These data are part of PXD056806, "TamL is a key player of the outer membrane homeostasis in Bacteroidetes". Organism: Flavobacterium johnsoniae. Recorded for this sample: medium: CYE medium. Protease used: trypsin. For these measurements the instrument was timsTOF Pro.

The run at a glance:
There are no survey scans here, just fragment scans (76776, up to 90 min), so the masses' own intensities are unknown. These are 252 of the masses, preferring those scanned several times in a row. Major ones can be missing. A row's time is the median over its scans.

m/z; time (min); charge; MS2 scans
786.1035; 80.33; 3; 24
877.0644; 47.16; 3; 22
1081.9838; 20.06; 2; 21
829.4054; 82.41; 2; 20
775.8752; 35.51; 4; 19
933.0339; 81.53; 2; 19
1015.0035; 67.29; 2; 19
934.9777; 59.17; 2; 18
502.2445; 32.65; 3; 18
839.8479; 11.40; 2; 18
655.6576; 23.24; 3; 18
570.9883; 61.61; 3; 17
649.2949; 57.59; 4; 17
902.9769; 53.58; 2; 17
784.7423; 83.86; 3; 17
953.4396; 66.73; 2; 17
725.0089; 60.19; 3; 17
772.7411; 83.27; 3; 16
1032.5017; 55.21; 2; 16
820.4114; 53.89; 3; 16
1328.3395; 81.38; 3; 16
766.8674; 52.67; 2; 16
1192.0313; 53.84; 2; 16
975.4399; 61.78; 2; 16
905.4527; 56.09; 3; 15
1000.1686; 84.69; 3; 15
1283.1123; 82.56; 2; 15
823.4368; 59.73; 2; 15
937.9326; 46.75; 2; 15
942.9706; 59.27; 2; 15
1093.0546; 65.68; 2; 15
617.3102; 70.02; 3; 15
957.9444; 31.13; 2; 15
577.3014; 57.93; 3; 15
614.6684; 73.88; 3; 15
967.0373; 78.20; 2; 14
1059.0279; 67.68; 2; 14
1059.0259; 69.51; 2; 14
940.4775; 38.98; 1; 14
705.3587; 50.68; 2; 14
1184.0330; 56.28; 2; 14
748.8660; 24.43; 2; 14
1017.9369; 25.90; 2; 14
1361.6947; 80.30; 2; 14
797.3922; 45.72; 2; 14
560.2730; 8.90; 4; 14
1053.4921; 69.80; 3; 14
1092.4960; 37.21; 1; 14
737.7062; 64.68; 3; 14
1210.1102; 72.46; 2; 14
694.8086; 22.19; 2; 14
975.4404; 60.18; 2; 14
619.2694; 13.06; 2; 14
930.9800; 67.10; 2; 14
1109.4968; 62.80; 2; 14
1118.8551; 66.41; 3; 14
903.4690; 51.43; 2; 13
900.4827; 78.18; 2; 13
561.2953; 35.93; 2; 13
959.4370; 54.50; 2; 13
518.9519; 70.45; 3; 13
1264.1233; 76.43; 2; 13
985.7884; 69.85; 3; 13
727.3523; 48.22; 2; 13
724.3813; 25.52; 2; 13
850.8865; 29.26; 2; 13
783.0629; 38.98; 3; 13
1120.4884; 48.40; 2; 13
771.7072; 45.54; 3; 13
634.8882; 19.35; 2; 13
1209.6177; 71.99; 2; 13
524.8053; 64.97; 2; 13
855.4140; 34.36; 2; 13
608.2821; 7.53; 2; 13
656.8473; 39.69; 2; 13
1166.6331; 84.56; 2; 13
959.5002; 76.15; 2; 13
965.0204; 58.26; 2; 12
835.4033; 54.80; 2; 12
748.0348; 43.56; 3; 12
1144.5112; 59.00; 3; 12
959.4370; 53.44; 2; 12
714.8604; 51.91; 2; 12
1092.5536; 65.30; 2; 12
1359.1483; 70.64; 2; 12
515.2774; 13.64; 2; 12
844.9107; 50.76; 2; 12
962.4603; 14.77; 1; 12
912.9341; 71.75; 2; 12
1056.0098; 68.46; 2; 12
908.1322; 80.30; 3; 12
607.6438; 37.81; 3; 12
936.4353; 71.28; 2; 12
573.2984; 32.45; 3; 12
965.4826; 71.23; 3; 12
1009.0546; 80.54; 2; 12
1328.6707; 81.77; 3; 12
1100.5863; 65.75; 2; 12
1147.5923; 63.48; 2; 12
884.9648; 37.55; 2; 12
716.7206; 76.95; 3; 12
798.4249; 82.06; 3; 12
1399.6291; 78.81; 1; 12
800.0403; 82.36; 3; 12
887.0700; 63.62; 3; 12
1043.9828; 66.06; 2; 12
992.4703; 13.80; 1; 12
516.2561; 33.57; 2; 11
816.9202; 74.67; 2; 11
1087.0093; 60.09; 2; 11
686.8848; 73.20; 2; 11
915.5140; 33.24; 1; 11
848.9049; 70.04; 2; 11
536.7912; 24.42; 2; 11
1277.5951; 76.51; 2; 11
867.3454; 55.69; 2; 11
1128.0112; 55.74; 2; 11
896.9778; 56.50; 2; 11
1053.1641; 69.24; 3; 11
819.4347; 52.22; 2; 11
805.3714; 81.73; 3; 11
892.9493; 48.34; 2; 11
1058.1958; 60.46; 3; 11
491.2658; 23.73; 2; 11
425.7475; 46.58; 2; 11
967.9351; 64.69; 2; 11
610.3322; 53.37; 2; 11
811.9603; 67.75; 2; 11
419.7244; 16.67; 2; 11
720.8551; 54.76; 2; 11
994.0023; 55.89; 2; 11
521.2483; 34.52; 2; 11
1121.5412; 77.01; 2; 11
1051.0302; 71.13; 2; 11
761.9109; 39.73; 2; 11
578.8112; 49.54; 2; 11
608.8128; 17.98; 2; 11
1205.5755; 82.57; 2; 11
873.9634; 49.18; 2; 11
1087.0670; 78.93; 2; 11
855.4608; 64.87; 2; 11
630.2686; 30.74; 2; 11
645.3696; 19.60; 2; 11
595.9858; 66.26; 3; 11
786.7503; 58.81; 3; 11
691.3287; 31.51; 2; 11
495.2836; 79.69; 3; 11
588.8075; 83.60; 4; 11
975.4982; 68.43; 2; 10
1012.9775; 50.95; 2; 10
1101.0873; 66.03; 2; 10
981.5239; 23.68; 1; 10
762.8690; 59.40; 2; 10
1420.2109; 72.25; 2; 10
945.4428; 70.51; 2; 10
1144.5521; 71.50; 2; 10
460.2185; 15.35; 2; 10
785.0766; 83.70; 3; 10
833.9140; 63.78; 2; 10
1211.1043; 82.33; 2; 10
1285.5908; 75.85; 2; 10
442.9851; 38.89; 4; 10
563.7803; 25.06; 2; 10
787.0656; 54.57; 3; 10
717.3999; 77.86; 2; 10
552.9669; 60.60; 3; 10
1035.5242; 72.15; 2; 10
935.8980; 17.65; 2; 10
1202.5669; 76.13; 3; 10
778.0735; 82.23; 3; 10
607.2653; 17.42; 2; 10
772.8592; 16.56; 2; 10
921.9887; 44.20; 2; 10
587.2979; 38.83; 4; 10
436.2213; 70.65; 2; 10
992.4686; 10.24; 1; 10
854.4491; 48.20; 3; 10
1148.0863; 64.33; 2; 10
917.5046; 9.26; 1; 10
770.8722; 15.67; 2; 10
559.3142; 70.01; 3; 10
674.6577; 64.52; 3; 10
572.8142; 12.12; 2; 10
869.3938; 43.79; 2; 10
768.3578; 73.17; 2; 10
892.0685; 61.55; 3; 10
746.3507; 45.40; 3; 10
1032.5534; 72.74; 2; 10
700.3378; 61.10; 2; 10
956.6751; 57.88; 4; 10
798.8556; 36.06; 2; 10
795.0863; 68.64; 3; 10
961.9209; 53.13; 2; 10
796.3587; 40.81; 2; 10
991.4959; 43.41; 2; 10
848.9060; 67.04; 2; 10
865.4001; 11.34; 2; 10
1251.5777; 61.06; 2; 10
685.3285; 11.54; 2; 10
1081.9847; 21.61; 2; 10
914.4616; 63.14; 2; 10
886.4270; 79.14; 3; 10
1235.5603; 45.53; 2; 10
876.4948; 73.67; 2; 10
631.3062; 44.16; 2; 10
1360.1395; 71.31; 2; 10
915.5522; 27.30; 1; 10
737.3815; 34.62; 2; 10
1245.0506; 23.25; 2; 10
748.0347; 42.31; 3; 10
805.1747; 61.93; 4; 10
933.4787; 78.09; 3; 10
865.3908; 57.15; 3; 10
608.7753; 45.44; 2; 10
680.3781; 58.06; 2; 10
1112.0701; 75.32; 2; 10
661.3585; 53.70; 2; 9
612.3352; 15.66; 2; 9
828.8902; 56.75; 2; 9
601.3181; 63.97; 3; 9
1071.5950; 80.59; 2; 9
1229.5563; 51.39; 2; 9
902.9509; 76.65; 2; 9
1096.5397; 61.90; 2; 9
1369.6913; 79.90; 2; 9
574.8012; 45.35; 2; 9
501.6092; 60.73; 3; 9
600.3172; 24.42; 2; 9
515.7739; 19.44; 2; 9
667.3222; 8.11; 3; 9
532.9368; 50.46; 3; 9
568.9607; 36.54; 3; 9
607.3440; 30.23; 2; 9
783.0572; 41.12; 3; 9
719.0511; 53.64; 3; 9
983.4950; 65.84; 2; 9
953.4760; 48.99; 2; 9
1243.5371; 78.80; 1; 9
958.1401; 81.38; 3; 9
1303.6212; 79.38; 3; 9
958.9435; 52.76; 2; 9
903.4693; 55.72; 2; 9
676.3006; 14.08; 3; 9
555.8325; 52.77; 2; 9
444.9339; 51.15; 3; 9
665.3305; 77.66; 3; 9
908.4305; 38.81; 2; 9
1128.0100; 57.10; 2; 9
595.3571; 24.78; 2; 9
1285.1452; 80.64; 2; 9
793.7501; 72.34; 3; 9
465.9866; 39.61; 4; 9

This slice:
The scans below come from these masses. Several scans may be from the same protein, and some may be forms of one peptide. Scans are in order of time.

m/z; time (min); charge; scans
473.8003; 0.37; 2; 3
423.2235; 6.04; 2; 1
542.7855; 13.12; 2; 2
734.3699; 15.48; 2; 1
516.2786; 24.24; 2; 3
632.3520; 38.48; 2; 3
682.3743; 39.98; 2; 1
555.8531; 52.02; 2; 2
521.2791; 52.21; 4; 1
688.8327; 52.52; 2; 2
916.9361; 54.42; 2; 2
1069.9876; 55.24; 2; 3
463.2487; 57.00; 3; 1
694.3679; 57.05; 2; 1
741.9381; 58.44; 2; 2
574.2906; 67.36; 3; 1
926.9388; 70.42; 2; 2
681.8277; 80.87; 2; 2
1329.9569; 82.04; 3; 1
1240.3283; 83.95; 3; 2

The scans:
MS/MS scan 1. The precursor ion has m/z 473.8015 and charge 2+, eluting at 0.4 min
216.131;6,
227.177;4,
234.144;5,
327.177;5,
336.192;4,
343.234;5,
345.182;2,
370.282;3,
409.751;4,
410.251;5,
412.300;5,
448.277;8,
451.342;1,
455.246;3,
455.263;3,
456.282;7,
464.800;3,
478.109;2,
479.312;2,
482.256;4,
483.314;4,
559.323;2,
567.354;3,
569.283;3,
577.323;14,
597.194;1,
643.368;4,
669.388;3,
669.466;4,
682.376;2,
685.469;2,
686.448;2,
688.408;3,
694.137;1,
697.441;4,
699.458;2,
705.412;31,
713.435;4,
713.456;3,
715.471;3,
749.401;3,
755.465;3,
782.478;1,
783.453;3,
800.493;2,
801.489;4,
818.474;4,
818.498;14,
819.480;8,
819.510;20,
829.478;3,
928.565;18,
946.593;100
Shortlist:
1. KLKETLSK	0.99
Source protein: Chemotaxis protein MotB (SAMN05444388_10823, A0A1M6PAU9)
Fragment matches: y2-H2O = 216.131, y2 = 234.144, b3 = 370.282, y7^2+ = 409.751, y4 = 448.277, precursor-H2O^2+ = 464.800, y5 = 577.323, y6 = 705.412, b6 = 713.456, b7-H2O = 782.478, b7-NH3 = 783.453, b7 = 800.493, y7 = 818.498, precursor = 946.593

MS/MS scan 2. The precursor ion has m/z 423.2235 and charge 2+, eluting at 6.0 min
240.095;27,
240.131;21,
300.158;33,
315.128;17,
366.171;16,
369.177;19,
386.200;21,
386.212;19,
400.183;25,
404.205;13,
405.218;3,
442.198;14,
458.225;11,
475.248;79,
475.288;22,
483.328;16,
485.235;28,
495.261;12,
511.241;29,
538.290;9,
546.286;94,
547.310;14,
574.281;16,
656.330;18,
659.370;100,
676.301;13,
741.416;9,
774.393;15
Shortlist:
1. ADLAAEQK	0.99
Source protein: Chemotaxis protein MotB (SAMN05444388_10823, A0A1M6PAU9)
Fragment matches: b3 = 300.158, y3-H2O = 386.200, int(AAEQ) = 400.183, y4-NH3 = 458.225, y4 = 475.248, y5 = 546.286, y6 = 659.370, y7 = 774.393

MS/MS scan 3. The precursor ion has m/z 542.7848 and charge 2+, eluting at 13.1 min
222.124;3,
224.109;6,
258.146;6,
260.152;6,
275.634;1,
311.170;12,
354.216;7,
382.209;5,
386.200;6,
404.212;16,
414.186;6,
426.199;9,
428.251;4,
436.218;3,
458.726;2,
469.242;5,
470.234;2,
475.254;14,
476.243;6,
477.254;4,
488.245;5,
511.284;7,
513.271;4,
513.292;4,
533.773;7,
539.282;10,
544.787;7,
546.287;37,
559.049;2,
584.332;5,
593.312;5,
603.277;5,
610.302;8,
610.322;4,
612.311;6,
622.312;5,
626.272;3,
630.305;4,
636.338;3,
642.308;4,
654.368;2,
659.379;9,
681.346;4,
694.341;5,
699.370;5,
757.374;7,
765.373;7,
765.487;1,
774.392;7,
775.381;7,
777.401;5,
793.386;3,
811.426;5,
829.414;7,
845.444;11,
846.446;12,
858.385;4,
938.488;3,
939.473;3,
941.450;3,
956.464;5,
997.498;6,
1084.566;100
Compared with scan 2, this peptide measures about 239.12 Da heavier. The peaks in common include that scan's y4, y5, y6 and y7. Shifted by that mass: that scan's b3 to 539.282 (b5 here).
Shortlist:
1. [Gln->pyro-Glu]-QKADLAAEQK	0.99
Source protein: Chemotaxis protein MotB (SAMN05444388_10823, A0A1M6PAU9)
Fragment matches: b2-H2O = 222.124, y2-NH3 = 258.146, b3 = 311.170, y3-H2O = 386.200, y3 = 404.212, b4 = 426.199, int(KADL) = 428.251, y4 = 475.254, a5 = 511.284, precursor-H2O^2+ = 533.773, b5 = 539.282, y5 = 546.287, b6 = 610.322, y6 = 659.379, b7 = 681.346, y7-NH3 = 757.374, y7 = 774.392, b8-NH3 = 793.386, y8 = 845.444, y8 13C = 846.446, precursor = 1084.566

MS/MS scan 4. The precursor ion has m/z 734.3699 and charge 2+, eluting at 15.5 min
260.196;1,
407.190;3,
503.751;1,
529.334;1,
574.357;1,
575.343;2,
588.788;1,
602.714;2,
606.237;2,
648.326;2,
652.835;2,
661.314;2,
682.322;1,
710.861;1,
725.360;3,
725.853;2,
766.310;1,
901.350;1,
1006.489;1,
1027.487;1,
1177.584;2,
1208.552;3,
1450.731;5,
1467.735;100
Shortlist:
1. YKDDENKISDLK	0.99
Source protein: 5'-nucleotidase (SAMN05444388_104103, A0A1M6V6T4)
Fragment matches: y2 = 260.196, b3 = 407.190, b8^2+ = 503.751, y5 = 575.343, y10^2+ = 588.788, y11^2+ = 652.835, b11^2+ = 661.314, precursor-H2O^2+ = 725.360, precursor-NH3^2+ = 725.853, b8 = 1006.489, b10 = 1208.552, precursor = 1467.735

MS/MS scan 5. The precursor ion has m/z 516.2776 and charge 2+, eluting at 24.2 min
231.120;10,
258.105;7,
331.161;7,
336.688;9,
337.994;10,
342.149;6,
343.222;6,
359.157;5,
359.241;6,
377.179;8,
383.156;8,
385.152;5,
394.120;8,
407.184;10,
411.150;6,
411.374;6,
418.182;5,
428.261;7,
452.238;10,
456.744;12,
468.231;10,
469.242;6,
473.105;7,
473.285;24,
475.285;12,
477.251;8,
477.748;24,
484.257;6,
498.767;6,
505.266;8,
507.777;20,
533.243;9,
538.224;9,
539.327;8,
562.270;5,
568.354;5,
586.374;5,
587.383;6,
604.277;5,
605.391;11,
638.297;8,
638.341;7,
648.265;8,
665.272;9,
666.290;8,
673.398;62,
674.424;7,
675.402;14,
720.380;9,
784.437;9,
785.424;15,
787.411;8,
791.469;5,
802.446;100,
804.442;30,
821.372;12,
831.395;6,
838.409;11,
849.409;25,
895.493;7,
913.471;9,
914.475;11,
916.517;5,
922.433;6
Shortlist:
1. TQESINALR	0.99
Source protein: SusC-like TonB-dependent receptor (Fjoh_4671, A5FAV4)
Fragment matches: a3 = 331.161, b3 = 359.157, y3 = 359.241, y8-H2O^2+ = 456.744, y4 = 473.285, y5 = 586.374, y6 = 673.398, y7-H2O = 784.437, y7-NH3 = 785.424, y7 = 802.446, y8-NH3 = 913.471

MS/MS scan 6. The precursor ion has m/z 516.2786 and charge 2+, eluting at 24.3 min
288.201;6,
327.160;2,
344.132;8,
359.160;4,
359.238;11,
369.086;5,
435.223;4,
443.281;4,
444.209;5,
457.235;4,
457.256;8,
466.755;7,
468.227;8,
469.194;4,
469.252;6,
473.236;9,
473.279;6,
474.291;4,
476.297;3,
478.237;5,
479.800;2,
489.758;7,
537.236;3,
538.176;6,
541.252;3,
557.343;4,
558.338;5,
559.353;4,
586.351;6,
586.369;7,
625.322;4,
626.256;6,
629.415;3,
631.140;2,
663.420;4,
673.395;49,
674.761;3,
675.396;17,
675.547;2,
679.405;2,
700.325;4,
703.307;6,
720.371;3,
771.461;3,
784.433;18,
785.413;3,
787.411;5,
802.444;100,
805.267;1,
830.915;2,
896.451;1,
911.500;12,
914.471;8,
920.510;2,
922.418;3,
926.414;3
The same precursor as scan 5 and at about the same time. The peaks in common include scan 5's b3, y3, y4, y5, y6 and y7.
Shortlist:
1. TQESINALR	0.99
Source protein: SusC-like TonB-dependent receptor (Fjoh_4671, A5FAV4)
Fragment matches: y2 = 288.201, b3 = 359.160, y3 = 359.238, int(ESIN) = 444.209, y8-NH3^2+ = 457.235, y4 = 473.279, b5-H2O = 541.252, y5 = 586.369, y6 = 673.395, y7-H2O = 784.433, y7-NH3 = 785.413, y7 = 802.444

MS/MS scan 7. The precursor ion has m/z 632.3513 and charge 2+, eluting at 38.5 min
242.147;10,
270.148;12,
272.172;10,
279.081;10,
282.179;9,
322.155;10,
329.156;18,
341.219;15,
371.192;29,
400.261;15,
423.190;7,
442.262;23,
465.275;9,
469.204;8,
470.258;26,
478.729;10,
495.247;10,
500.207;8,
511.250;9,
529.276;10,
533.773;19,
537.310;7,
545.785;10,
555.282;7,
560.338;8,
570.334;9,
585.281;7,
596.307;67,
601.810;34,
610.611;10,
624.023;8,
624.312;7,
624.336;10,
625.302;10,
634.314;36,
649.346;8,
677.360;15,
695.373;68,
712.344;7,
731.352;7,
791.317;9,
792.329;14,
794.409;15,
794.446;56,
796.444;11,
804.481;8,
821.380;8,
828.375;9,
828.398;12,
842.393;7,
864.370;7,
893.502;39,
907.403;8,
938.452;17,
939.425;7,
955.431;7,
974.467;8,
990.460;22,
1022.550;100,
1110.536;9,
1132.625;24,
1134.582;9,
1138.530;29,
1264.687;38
Shortlist:
1. LQEVVVTGYQK	0.99
Source protein: SusC-like TonB-dependent receptor (Fjoh_4671, A5FAV4)
Fragment matches: b2 = 242.147, b3 = 371.192, a4 = 442.262, b4 = 470.258, y4 = 495.247, y5 = 596.307, y6-H2O = 677.360, y6 = 695.373, y7 = 794.446, y8 = 893.502, y9 = 1022.550

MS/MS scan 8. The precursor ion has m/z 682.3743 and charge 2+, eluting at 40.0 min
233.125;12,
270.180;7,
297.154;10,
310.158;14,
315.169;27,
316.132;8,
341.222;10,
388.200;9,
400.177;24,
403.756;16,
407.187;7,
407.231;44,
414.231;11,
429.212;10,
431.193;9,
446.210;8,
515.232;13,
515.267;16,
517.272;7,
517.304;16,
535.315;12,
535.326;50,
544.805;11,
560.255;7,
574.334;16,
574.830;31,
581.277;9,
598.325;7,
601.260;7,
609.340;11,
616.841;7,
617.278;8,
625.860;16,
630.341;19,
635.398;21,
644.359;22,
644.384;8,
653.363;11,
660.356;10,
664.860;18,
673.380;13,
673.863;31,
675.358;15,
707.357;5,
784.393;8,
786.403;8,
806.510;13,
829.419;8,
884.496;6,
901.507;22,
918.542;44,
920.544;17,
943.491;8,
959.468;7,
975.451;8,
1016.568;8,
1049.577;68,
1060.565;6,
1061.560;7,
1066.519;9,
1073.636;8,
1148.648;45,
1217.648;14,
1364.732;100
Shortlist:
1. NTVMNGLVKPYK	0.99
Source protein: 5'-nucleotidase (SAMN05444388_104103, A0A1M6V6T4)
Fragment matches: int(GLV) = 270.180, b3-H2O = 297.154, b3 = 315.169, y3 = 407.231, b4 = 446.210, y4 = 535.326, b5 = 560.255, y10^2+ = 574.830, y11-NH3^2+ = 616.841, b6 = 617.278, precursor-H2O^2+ = 673.380, precursor-NH3^2+ = 673.863, b8 = 829.419, y8-NH3 = 901.507, y8 = 918.542, y9 = 1049.577, y10 = 1148.648, b11 = 1217.648

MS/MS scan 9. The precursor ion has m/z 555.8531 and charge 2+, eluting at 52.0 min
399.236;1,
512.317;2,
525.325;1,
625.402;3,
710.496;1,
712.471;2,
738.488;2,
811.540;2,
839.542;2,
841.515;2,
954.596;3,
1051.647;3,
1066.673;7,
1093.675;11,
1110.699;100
Shortlist:
1. RIEIILTPR	0.90
Source protein: Chemotaxis protein MotB (SAMN05444388_10823, A0A1M6PAU9)
Fragment matches: b3 = 399.236, b4 = 512.317, b5 = 625.402, a6 = 710.496, y6 = 712.471, b6 = 738.488, a7 = 811.540, b7 = 839.542, y7 = 841.515, y8 = 954.596, precursor = 1110.699

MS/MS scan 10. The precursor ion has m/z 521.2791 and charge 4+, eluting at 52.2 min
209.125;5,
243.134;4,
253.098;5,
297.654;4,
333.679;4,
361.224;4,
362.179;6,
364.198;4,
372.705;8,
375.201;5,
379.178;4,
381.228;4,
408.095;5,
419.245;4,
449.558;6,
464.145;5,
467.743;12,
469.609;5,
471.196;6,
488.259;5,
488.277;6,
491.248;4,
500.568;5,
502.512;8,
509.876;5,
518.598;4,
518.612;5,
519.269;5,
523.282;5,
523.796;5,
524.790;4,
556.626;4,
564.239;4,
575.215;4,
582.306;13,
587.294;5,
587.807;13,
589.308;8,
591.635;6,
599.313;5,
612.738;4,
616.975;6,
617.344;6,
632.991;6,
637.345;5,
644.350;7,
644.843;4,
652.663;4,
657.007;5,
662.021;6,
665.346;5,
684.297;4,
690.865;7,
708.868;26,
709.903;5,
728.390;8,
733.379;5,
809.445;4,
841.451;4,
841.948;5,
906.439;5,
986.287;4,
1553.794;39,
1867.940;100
Shortlist:
1. TLGEKHEIEAMVGNELRR	0.90
Source protein: SusC-like TonB-dependent receptor (Fjoh_4671, A5FAV4)
Fragment matches: int(EI) = 243.134, b6^2+ = 333.679, y6-NH3^2+ = 364.198, y6^2+ = 372.705, y16^4+ = 467.743, y13^3+ = 518.598, b9^2+ = 519.269, y9^2+ = 523.282, y10^2+ = 587.807, y11^2+ = 644.350, y12^2+ = 708.868, y14^2+ = 841.451, y14^2+ 13C = 841.948, y13 = 1553.794, y16 = 1867.940

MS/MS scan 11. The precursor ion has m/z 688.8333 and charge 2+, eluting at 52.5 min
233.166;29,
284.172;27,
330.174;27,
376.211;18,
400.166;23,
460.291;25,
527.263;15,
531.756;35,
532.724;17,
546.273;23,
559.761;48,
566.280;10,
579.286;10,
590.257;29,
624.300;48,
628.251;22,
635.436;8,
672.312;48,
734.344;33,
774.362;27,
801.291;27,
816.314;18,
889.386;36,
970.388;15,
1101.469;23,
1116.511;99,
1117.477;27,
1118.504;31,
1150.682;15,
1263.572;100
Shortlist:
1. LFGGLDNNFDHK	0.99
Source protein: Uncharacterized protein (SAMN05444388_10779, A0A1M5QL58)
Fragment matches: a2 = 233.166, y2 = 284.172, int(FDH) = 400.166, y4 = 546.273, y6 = 774.362, y7 = 889.386, y10 = 1116.511, y11 = 1263.572

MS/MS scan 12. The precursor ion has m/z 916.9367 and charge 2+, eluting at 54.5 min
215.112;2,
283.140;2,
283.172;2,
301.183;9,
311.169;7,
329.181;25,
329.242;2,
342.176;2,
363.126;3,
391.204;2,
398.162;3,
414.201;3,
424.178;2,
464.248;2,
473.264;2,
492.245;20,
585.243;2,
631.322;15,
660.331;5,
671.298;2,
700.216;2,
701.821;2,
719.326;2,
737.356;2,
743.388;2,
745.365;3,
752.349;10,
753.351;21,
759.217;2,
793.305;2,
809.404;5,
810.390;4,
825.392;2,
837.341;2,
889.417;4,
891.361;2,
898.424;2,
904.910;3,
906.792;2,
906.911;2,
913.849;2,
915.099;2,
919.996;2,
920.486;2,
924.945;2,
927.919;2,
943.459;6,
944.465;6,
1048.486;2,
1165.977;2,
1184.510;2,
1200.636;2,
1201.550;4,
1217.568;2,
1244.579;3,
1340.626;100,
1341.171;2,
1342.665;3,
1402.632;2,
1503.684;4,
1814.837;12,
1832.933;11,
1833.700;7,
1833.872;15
Shortlist: unassigned
Part of the spectrum fits: NTLYPANDPTNPDLMR (2+), giving b3 = 329.181, b4 = 492.245, y5 = 631.322, b6 = 660.331, y6 = 745.365, b11 = 1201.550, y12 = 1340.626, y13 = 1503.684

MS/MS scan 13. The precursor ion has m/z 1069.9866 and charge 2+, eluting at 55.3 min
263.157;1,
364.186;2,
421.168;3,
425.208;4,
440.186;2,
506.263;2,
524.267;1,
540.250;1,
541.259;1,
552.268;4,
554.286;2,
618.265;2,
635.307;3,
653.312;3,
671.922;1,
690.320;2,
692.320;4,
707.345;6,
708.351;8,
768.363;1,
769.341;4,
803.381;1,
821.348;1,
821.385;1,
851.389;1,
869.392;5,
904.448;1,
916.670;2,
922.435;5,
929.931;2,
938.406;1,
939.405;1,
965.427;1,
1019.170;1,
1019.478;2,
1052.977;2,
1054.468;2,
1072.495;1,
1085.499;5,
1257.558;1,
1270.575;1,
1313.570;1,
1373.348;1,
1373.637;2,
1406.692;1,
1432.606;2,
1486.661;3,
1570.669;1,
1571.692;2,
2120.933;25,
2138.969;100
Shortlist:
1. TSSYLTDTNAYTNPANYSR	0.99
Source protein: SusC-like TonB-dependent receptor (Fjoh_4671, A5FAV4)
Fragment matches: int(SYL) = 364.186, b4-H2O = 421.168, y3 = 425.208, a5 = 524.267, b5 = 552.268, b6-H2O = 635.307, b6 = 653.312, y6-NH3 = 690.320, y6 = 707.345, y7-H2O = 803.381, y7 = 821.385, b8-H2O = 851.389, b8 = 869.392, y8 = 922.435, b9-H2O = 965.427, y18^2+ = 1019.478, b10 = 1054.468, y9 = 1085.499, y11 = 1270.575, b13 = 1432.606, y13 = 1486.661, y14-NH3 = 1570.669, precursor = 2138.969

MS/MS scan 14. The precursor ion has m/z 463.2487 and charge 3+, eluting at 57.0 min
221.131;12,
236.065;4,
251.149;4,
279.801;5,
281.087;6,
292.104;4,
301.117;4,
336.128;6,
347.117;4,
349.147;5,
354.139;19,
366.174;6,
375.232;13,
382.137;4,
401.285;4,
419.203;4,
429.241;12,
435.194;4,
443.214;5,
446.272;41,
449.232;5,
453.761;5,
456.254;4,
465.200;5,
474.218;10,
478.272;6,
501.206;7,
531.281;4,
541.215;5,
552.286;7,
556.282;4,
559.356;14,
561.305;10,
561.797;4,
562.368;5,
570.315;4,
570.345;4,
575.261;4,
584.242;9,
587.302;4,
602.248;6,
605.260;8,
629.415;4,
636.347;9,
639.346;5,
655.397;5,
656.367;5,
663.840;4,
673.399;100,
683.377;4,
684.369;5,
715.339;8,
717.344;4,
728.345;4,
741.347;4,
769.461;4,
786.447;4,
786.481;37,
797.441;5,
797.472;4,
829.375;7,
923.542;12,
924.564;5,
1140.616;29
Shortlist:
1. TFTDHINIASIR	0.99
Source protein: SusC-like TonB-dependent receptor (Fjoh_4671, A5FAV4)
Fragment matches: a2 = 221.131, int(HI) = 251.149, int(TDH-H2O) = 336.128, int(TDH) = 354.139, int(DHI) = 366.174, y3 = 375.232, y4-NH3 = 429.241, y4 = 446.272, y8-NH3^2+ = 453.761, b4 = 465.200, int(FTDH) = 501.206, y5 = 559.356, y10-H2O^2+ = 561.305, y10-NH3^2+ = 561.797, y10^2+ = 570.315, b5-H2O = 584.242, b5 = 602.248, y6-H2O = 655.397, y6-NH3 = 656.367, y6 = 673.399, b6 = 715.339, y7-NH3 = 769.461, y7 = 786.481, b7 = 829.375, y8 = 923.542

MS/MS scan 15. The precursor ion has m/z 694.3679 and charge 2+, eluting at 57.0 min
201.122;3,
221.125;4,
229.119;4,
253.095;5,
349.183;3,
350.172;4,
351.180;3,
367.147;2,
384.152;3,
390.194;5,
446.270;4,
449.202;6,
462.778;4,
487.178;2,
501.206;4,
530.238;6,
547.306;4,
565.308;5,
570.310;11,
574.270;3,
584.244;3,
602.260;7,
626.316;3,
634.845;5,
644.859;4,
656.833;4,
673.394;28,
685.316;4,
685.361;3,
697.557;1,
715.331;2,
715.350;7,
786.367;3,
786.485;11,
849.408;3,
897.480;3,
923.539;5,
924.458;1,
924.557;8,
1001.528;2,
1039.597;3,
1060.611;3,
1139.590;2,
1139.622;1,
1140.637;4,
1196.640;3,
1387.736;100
The same neutral mass as scan 14, at another charge and at about the same time. Recurring here: that scan's b5, b6, y4, y6, y7, y8 and y10^2+.
Shortlist:
1. TFTDHINIASIR	0.99
Source protein: SusC-like TonB-dependent receptor (Fjoh_4671, A5FAV4)
Fragment matches: a2 = 221.125, b3 = 350.172, y4 = 446.270, y10^2+ = 570.310, b5-H2O = 584.244, b5 = 602.260, y11-H2O^2+ = 634.845, y6 = 673.394, precursor-H2O^2+ = 685.361, b6 = 715.350, y7 = 786.485, y8 = 923.539, b8-H2O = 924.458, y10 = 1139.622, precursor = 1387.736

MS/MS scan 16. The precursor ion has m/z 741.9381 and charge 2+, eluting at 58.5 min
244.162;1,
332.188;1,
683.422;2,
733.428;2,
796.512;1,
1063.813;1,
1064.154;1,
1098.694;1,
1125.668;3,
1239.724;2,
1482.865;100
Shortlist:
1. RATAIVAILSENPK	0.90
Source protein: Chemotaxis protein MotB (SAMN05444388_10823, A0A1M6PAU9)
Fragment matches: y2 = 244.162, b7 = 683.422, precursor-NH3^2+ = 733.428, b8 = 796.512, b11 = 1125.668, b12 = 1239.724, precursor = 1482.865

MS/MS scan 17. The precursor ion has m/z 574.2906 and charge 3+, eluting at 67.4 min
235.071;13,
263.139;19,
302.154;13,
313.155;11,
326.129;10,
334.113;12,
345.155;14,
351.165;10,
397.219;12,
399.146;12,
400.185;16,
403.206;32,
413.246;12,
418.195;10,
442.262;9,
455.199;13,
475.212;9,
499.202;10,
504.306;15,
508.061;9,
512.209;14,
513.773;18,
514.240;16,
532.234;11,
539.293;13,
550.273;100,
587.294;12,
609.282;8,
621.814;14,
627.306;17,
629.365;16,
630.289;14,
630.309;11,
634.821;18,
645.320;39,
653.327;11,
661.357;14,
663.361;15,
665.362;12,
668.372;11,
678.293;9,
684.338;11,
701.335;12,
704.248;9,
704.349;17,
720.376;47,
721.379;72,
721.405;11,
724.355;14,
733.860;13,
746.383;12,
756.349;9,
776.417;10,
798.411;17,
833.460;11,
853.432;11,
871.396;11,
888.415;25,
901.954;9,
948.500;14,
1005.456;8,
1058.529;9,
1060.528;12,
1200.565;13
Shortlist:
1. TTNTNIGADIGLFNNR	0.99
Source protein: SusC-like TonB-dependent receptor (Fjoh_4671, A5FAV4)
Fragment matches: b4-H2O = 400.185, y3 = 403.206, b4 = 418.195, b5 = 532.234, y4 = 550.273, b6-H2O = 627.306, b6 = 645.320, y5 = 663.361, b7-H2O = 684.338, y6 = 720.376, b8-NH3 = 756.349, y7 = 833.460, b9-NH3 = 871.396, b9 = 888.415, y8 = 948.500, b11 = 1058.529

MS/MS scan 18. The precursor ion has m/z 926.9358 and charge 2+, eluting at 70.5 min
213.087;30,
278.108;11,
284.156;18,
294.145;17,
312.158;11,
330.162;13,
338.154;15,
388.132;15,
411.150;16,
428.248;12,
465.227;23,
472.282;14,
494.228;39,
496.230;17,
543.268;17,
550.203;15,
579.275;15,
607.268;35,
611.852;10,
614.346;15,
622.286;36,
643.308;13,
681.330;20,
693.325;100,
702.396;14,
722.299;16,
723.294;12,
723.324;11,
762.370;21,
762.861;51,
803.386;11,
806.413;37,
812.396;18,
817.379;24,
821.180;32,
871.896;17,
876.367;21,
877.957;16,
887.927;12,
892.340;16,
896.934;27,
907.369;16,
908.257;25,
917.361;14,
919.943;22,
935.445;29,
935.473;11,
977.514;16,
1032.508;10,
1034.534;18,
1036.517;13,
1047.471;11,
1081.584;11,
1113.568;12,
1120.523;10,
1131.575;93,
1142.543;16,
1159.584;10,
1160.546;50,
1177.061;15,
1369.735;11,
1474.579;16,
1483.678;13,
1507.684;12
Shortlist:
1. ETVYNDPVEIAQDMTK	0.99
Source protein: 5'-nucleotidase (SAMN05444388_104103, A0A1M6V6T4)
Fragment matches: b2-H2O = 213.087, b3-H2O = 312.158, b3 = 330.162, y4 = 494.228, a5 = 579.275, b5 = 607.268, y5 = 622.286, y6 = 693.325, b6 = 722.299, y13^2+ = 762.370, y14-NH3^2+ = 803.386, y7 = 806.413, y8 = 935.445, y9 = 1034.534, b9 = 1047.471, y10-H2O = 1113.568, y10 = 1131.575, b10-H2O = 1142.543, b10 = 1160.546

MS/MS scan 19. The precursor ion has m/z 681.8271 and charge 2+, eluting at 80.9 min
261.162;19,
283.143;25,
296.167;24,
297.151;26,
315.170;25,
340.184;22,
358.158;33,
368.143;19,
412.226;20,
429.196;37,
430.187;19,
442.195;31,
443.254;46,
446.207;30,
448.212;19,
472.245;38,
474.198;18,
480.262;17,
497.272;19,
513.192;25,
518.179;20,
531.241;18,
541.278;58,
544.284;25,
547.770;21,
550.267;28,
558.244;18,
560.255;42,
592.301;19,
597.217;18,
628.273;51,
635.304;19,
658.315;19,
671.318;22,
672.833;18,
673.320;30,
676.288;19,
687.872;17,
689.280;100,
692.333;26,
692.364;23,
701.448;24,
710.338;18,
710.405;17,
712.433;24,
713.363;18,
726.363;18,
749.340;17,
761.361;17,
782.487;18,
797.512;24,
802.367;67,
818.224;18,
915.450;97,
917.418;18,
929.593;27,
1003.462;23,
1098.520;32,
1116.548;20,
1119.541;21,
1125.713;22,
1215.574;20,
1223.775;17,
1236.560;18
Shortlist: no confident match

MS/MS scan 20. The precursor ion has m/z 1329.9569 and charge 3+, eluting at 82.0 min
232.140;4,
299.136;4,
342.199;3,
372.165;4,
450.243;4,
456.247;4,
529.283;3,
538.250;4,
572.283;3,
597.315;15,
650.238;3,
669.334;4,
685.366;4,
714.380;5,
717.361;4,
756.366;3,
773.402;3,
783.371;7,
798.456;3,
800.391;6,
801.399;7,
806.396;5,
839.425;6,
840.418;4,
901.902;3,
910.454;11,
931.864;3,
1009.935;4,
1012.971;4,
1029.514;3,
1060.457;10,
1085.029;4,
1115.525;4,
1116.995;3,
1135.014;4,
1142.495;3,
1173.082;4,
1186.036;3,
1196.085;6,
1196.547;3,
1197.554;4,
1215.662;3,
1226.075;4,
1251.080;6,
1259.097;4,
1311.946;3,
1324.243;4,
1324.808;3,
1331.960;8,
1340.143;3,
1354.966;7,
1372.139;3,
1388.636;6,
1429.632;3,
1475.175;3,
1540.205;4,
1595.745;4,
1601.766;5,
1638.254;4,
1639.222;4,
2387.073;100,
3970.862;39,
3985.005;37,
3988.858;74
Shortlist:
1. DILNAWSPTNTSSTLPGITSETGGTGDSWMANQFFAGR	0.90
Source protein: SusC-like TonB-dependent receptor (Fjoh_4671, A5FAV4)
Fragment matches: y2 = 232.140, b3 = 342.199, int(NAW) = 372.165, y4 = 450.243, b4 = 456.247, y5 = 597.315, b7-NH3 = 783.371, b7 = 800.391, y7 = 839.425, y17^2+ = 901.902, y8 = 910.454, y19^2+ = 1009.935, y20^2+ = 1060.457, y21^2+ = 1116.995, b11-NH3 = 1196.547, b11-NH3 13C = 1197.554, y12 = 1429.632, b15 = 1601.766, y32^2+ = 1638.254, y23 = 2387.073

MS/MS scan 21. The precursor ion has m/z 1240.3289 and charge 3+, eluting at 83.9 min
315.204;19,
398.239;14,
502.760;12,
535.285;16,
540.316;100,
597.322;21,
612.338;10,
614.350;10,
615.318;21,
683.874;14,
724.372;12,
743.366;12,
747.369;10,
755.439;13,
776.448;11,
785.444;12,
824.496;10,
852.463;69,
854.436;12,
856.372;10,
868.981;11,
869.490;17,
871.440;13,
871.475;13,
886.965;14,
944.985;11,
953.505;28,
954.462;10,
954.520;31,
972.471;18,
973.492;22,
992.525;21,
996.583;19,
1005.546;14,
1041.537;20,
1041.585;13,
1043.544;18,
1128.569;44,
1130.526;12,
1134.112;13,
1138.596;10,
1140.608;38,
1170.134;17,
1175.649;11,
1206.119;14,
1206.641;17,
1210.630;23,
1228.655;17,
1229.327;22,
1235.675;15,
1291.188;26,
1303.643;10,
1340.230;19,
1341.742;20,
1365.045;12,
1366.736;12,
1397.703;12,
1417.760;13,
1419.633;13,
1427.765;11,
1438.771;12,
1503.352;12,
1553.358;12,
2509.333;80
Shortlist:
1. IDMAAIQQTGVSSIDQLLVGQIAGVAVSTPSGAPGAPAK	0.90
Source protein: SusC-like TonB-dependent receptor (Fjoh_4671, A5FAV4)
Fragment matches: y3 = 315.204, int(LVGQ) = 398.239, y6 = 540.316, y14-NH3^2+ = 597.322, b6 = 615.318, y16^2+ = 683.874, b7 = 743.366, y10 = 852.463, b8 = 871.440, y11 = 953.505, b9-H2O = 954.462, b9 = 972.471, b11 = 1128.569, y14 = 1210.630, y16 = 1366.736, b14-H2O = 1397.703, b25 = 2509.333

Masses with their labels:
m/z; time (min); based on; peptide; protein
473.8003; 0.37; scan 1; KLKETLSK; Chemotaxis protein MotB (A0A1M6PAU9)
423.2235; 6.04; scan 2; ADLAAEQK; Chemotaxis protein MotB (A0A1M6PAU9)
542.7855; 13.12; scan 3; [Gln->pyro-Glu]-QKADLAAEQK; Chemotaxis protein MotB (A0A1M6PAU9)
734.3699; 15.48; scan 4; YKDDENKISDLK; 5'-nucleotidase (A0A1M6V6T4)
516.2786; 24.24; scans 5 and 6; TQESINALR; SusC-like TonB-dependent receptor (A5FAV4)
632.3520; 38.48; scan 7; LQEVVVTGYQK; SusC-like TonB-dependent receptor (A5FAV4)
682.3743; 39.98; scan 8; NTVMNGLVKPYK; 5'-nucleotidase (A0A1M6V6T4)
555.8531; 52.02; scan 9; RIEIILTPR; Chemotaxis protein MotB (A0A1M6PAU9)
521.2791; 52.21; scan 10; TLGEKHEIEAMVGNELRR; SusC-like TonB-dependent receptor (A5FAV4)
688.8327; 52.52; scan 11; LFGGLDNNFDHK; Uncharacterized protein (A0A1M5QL58)
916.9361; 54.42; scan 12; unknown; -
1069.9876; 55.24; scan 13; TSSYLTDTNAYTNPANYSR; SusC-like TonB-dependent receptor (A5FAV4)
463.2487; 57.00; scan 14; TFTDHINIASIR; SusC-like TonB-dependent receptor (A5FAV4)
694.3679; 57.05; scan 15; TFTDHINIASIR; SusC-like TonB-dependent receptor (A5FAV4)
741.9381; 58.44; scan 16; RATAIVAILSENPK; Chemotaxis protein MotB (A0A1M6PAU9)
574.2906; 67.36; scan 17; TTNTNIGADIGLFNNR; SusC-like TonB-dependent receptor (A5FAV4)
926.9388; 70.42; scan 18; ETVYNDPVEIAQDMTK; 5'-nucleotidase (A0A1M6V6T4)
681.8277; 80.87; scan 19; unknown; -
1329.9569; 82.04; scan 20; DILNAWSPTNTSSTLPGITSETGGTGDSWMANQFFAGR; SusC-like TonB-dependent receptor (A5FAV4)
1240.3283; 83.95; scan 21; IDMAAIQQTGVSSIDQLLVGQIAGVAVSTPSGAPGAPAK; SusC-like TonB-dependent receptor (A5FAV4)

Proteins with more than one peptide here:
- Scans 1, 2, 3, 9 and 16: 5 peptides of Chemotaxis protein MotB (SAMN05444388_10823, A0A1M6PAU9). These scans cover residues 77-86, 157-164, 250-263 and 294-302 of its 314 residues.
- Scans 4, 8 and 18: 3 peptides of 5'-nucleotidase (SAMN05444388_104103, A0A1M6V6T4). These scans cover residues 148-159, 188-203 and 224-235 of its 303 residues.
- Scans 5, 6, 7, 10, 13, 14, 15, 17, 20 and 21: 8 peptides of SusC-like TonB-dependent receptor (Fjoh_4671, A5FAV4). These scans cover residues 116-126, 139-177, 341-349, 429-447, 582-599, 764-779, 986-1023 and 1056-1067 of its 1111 residues.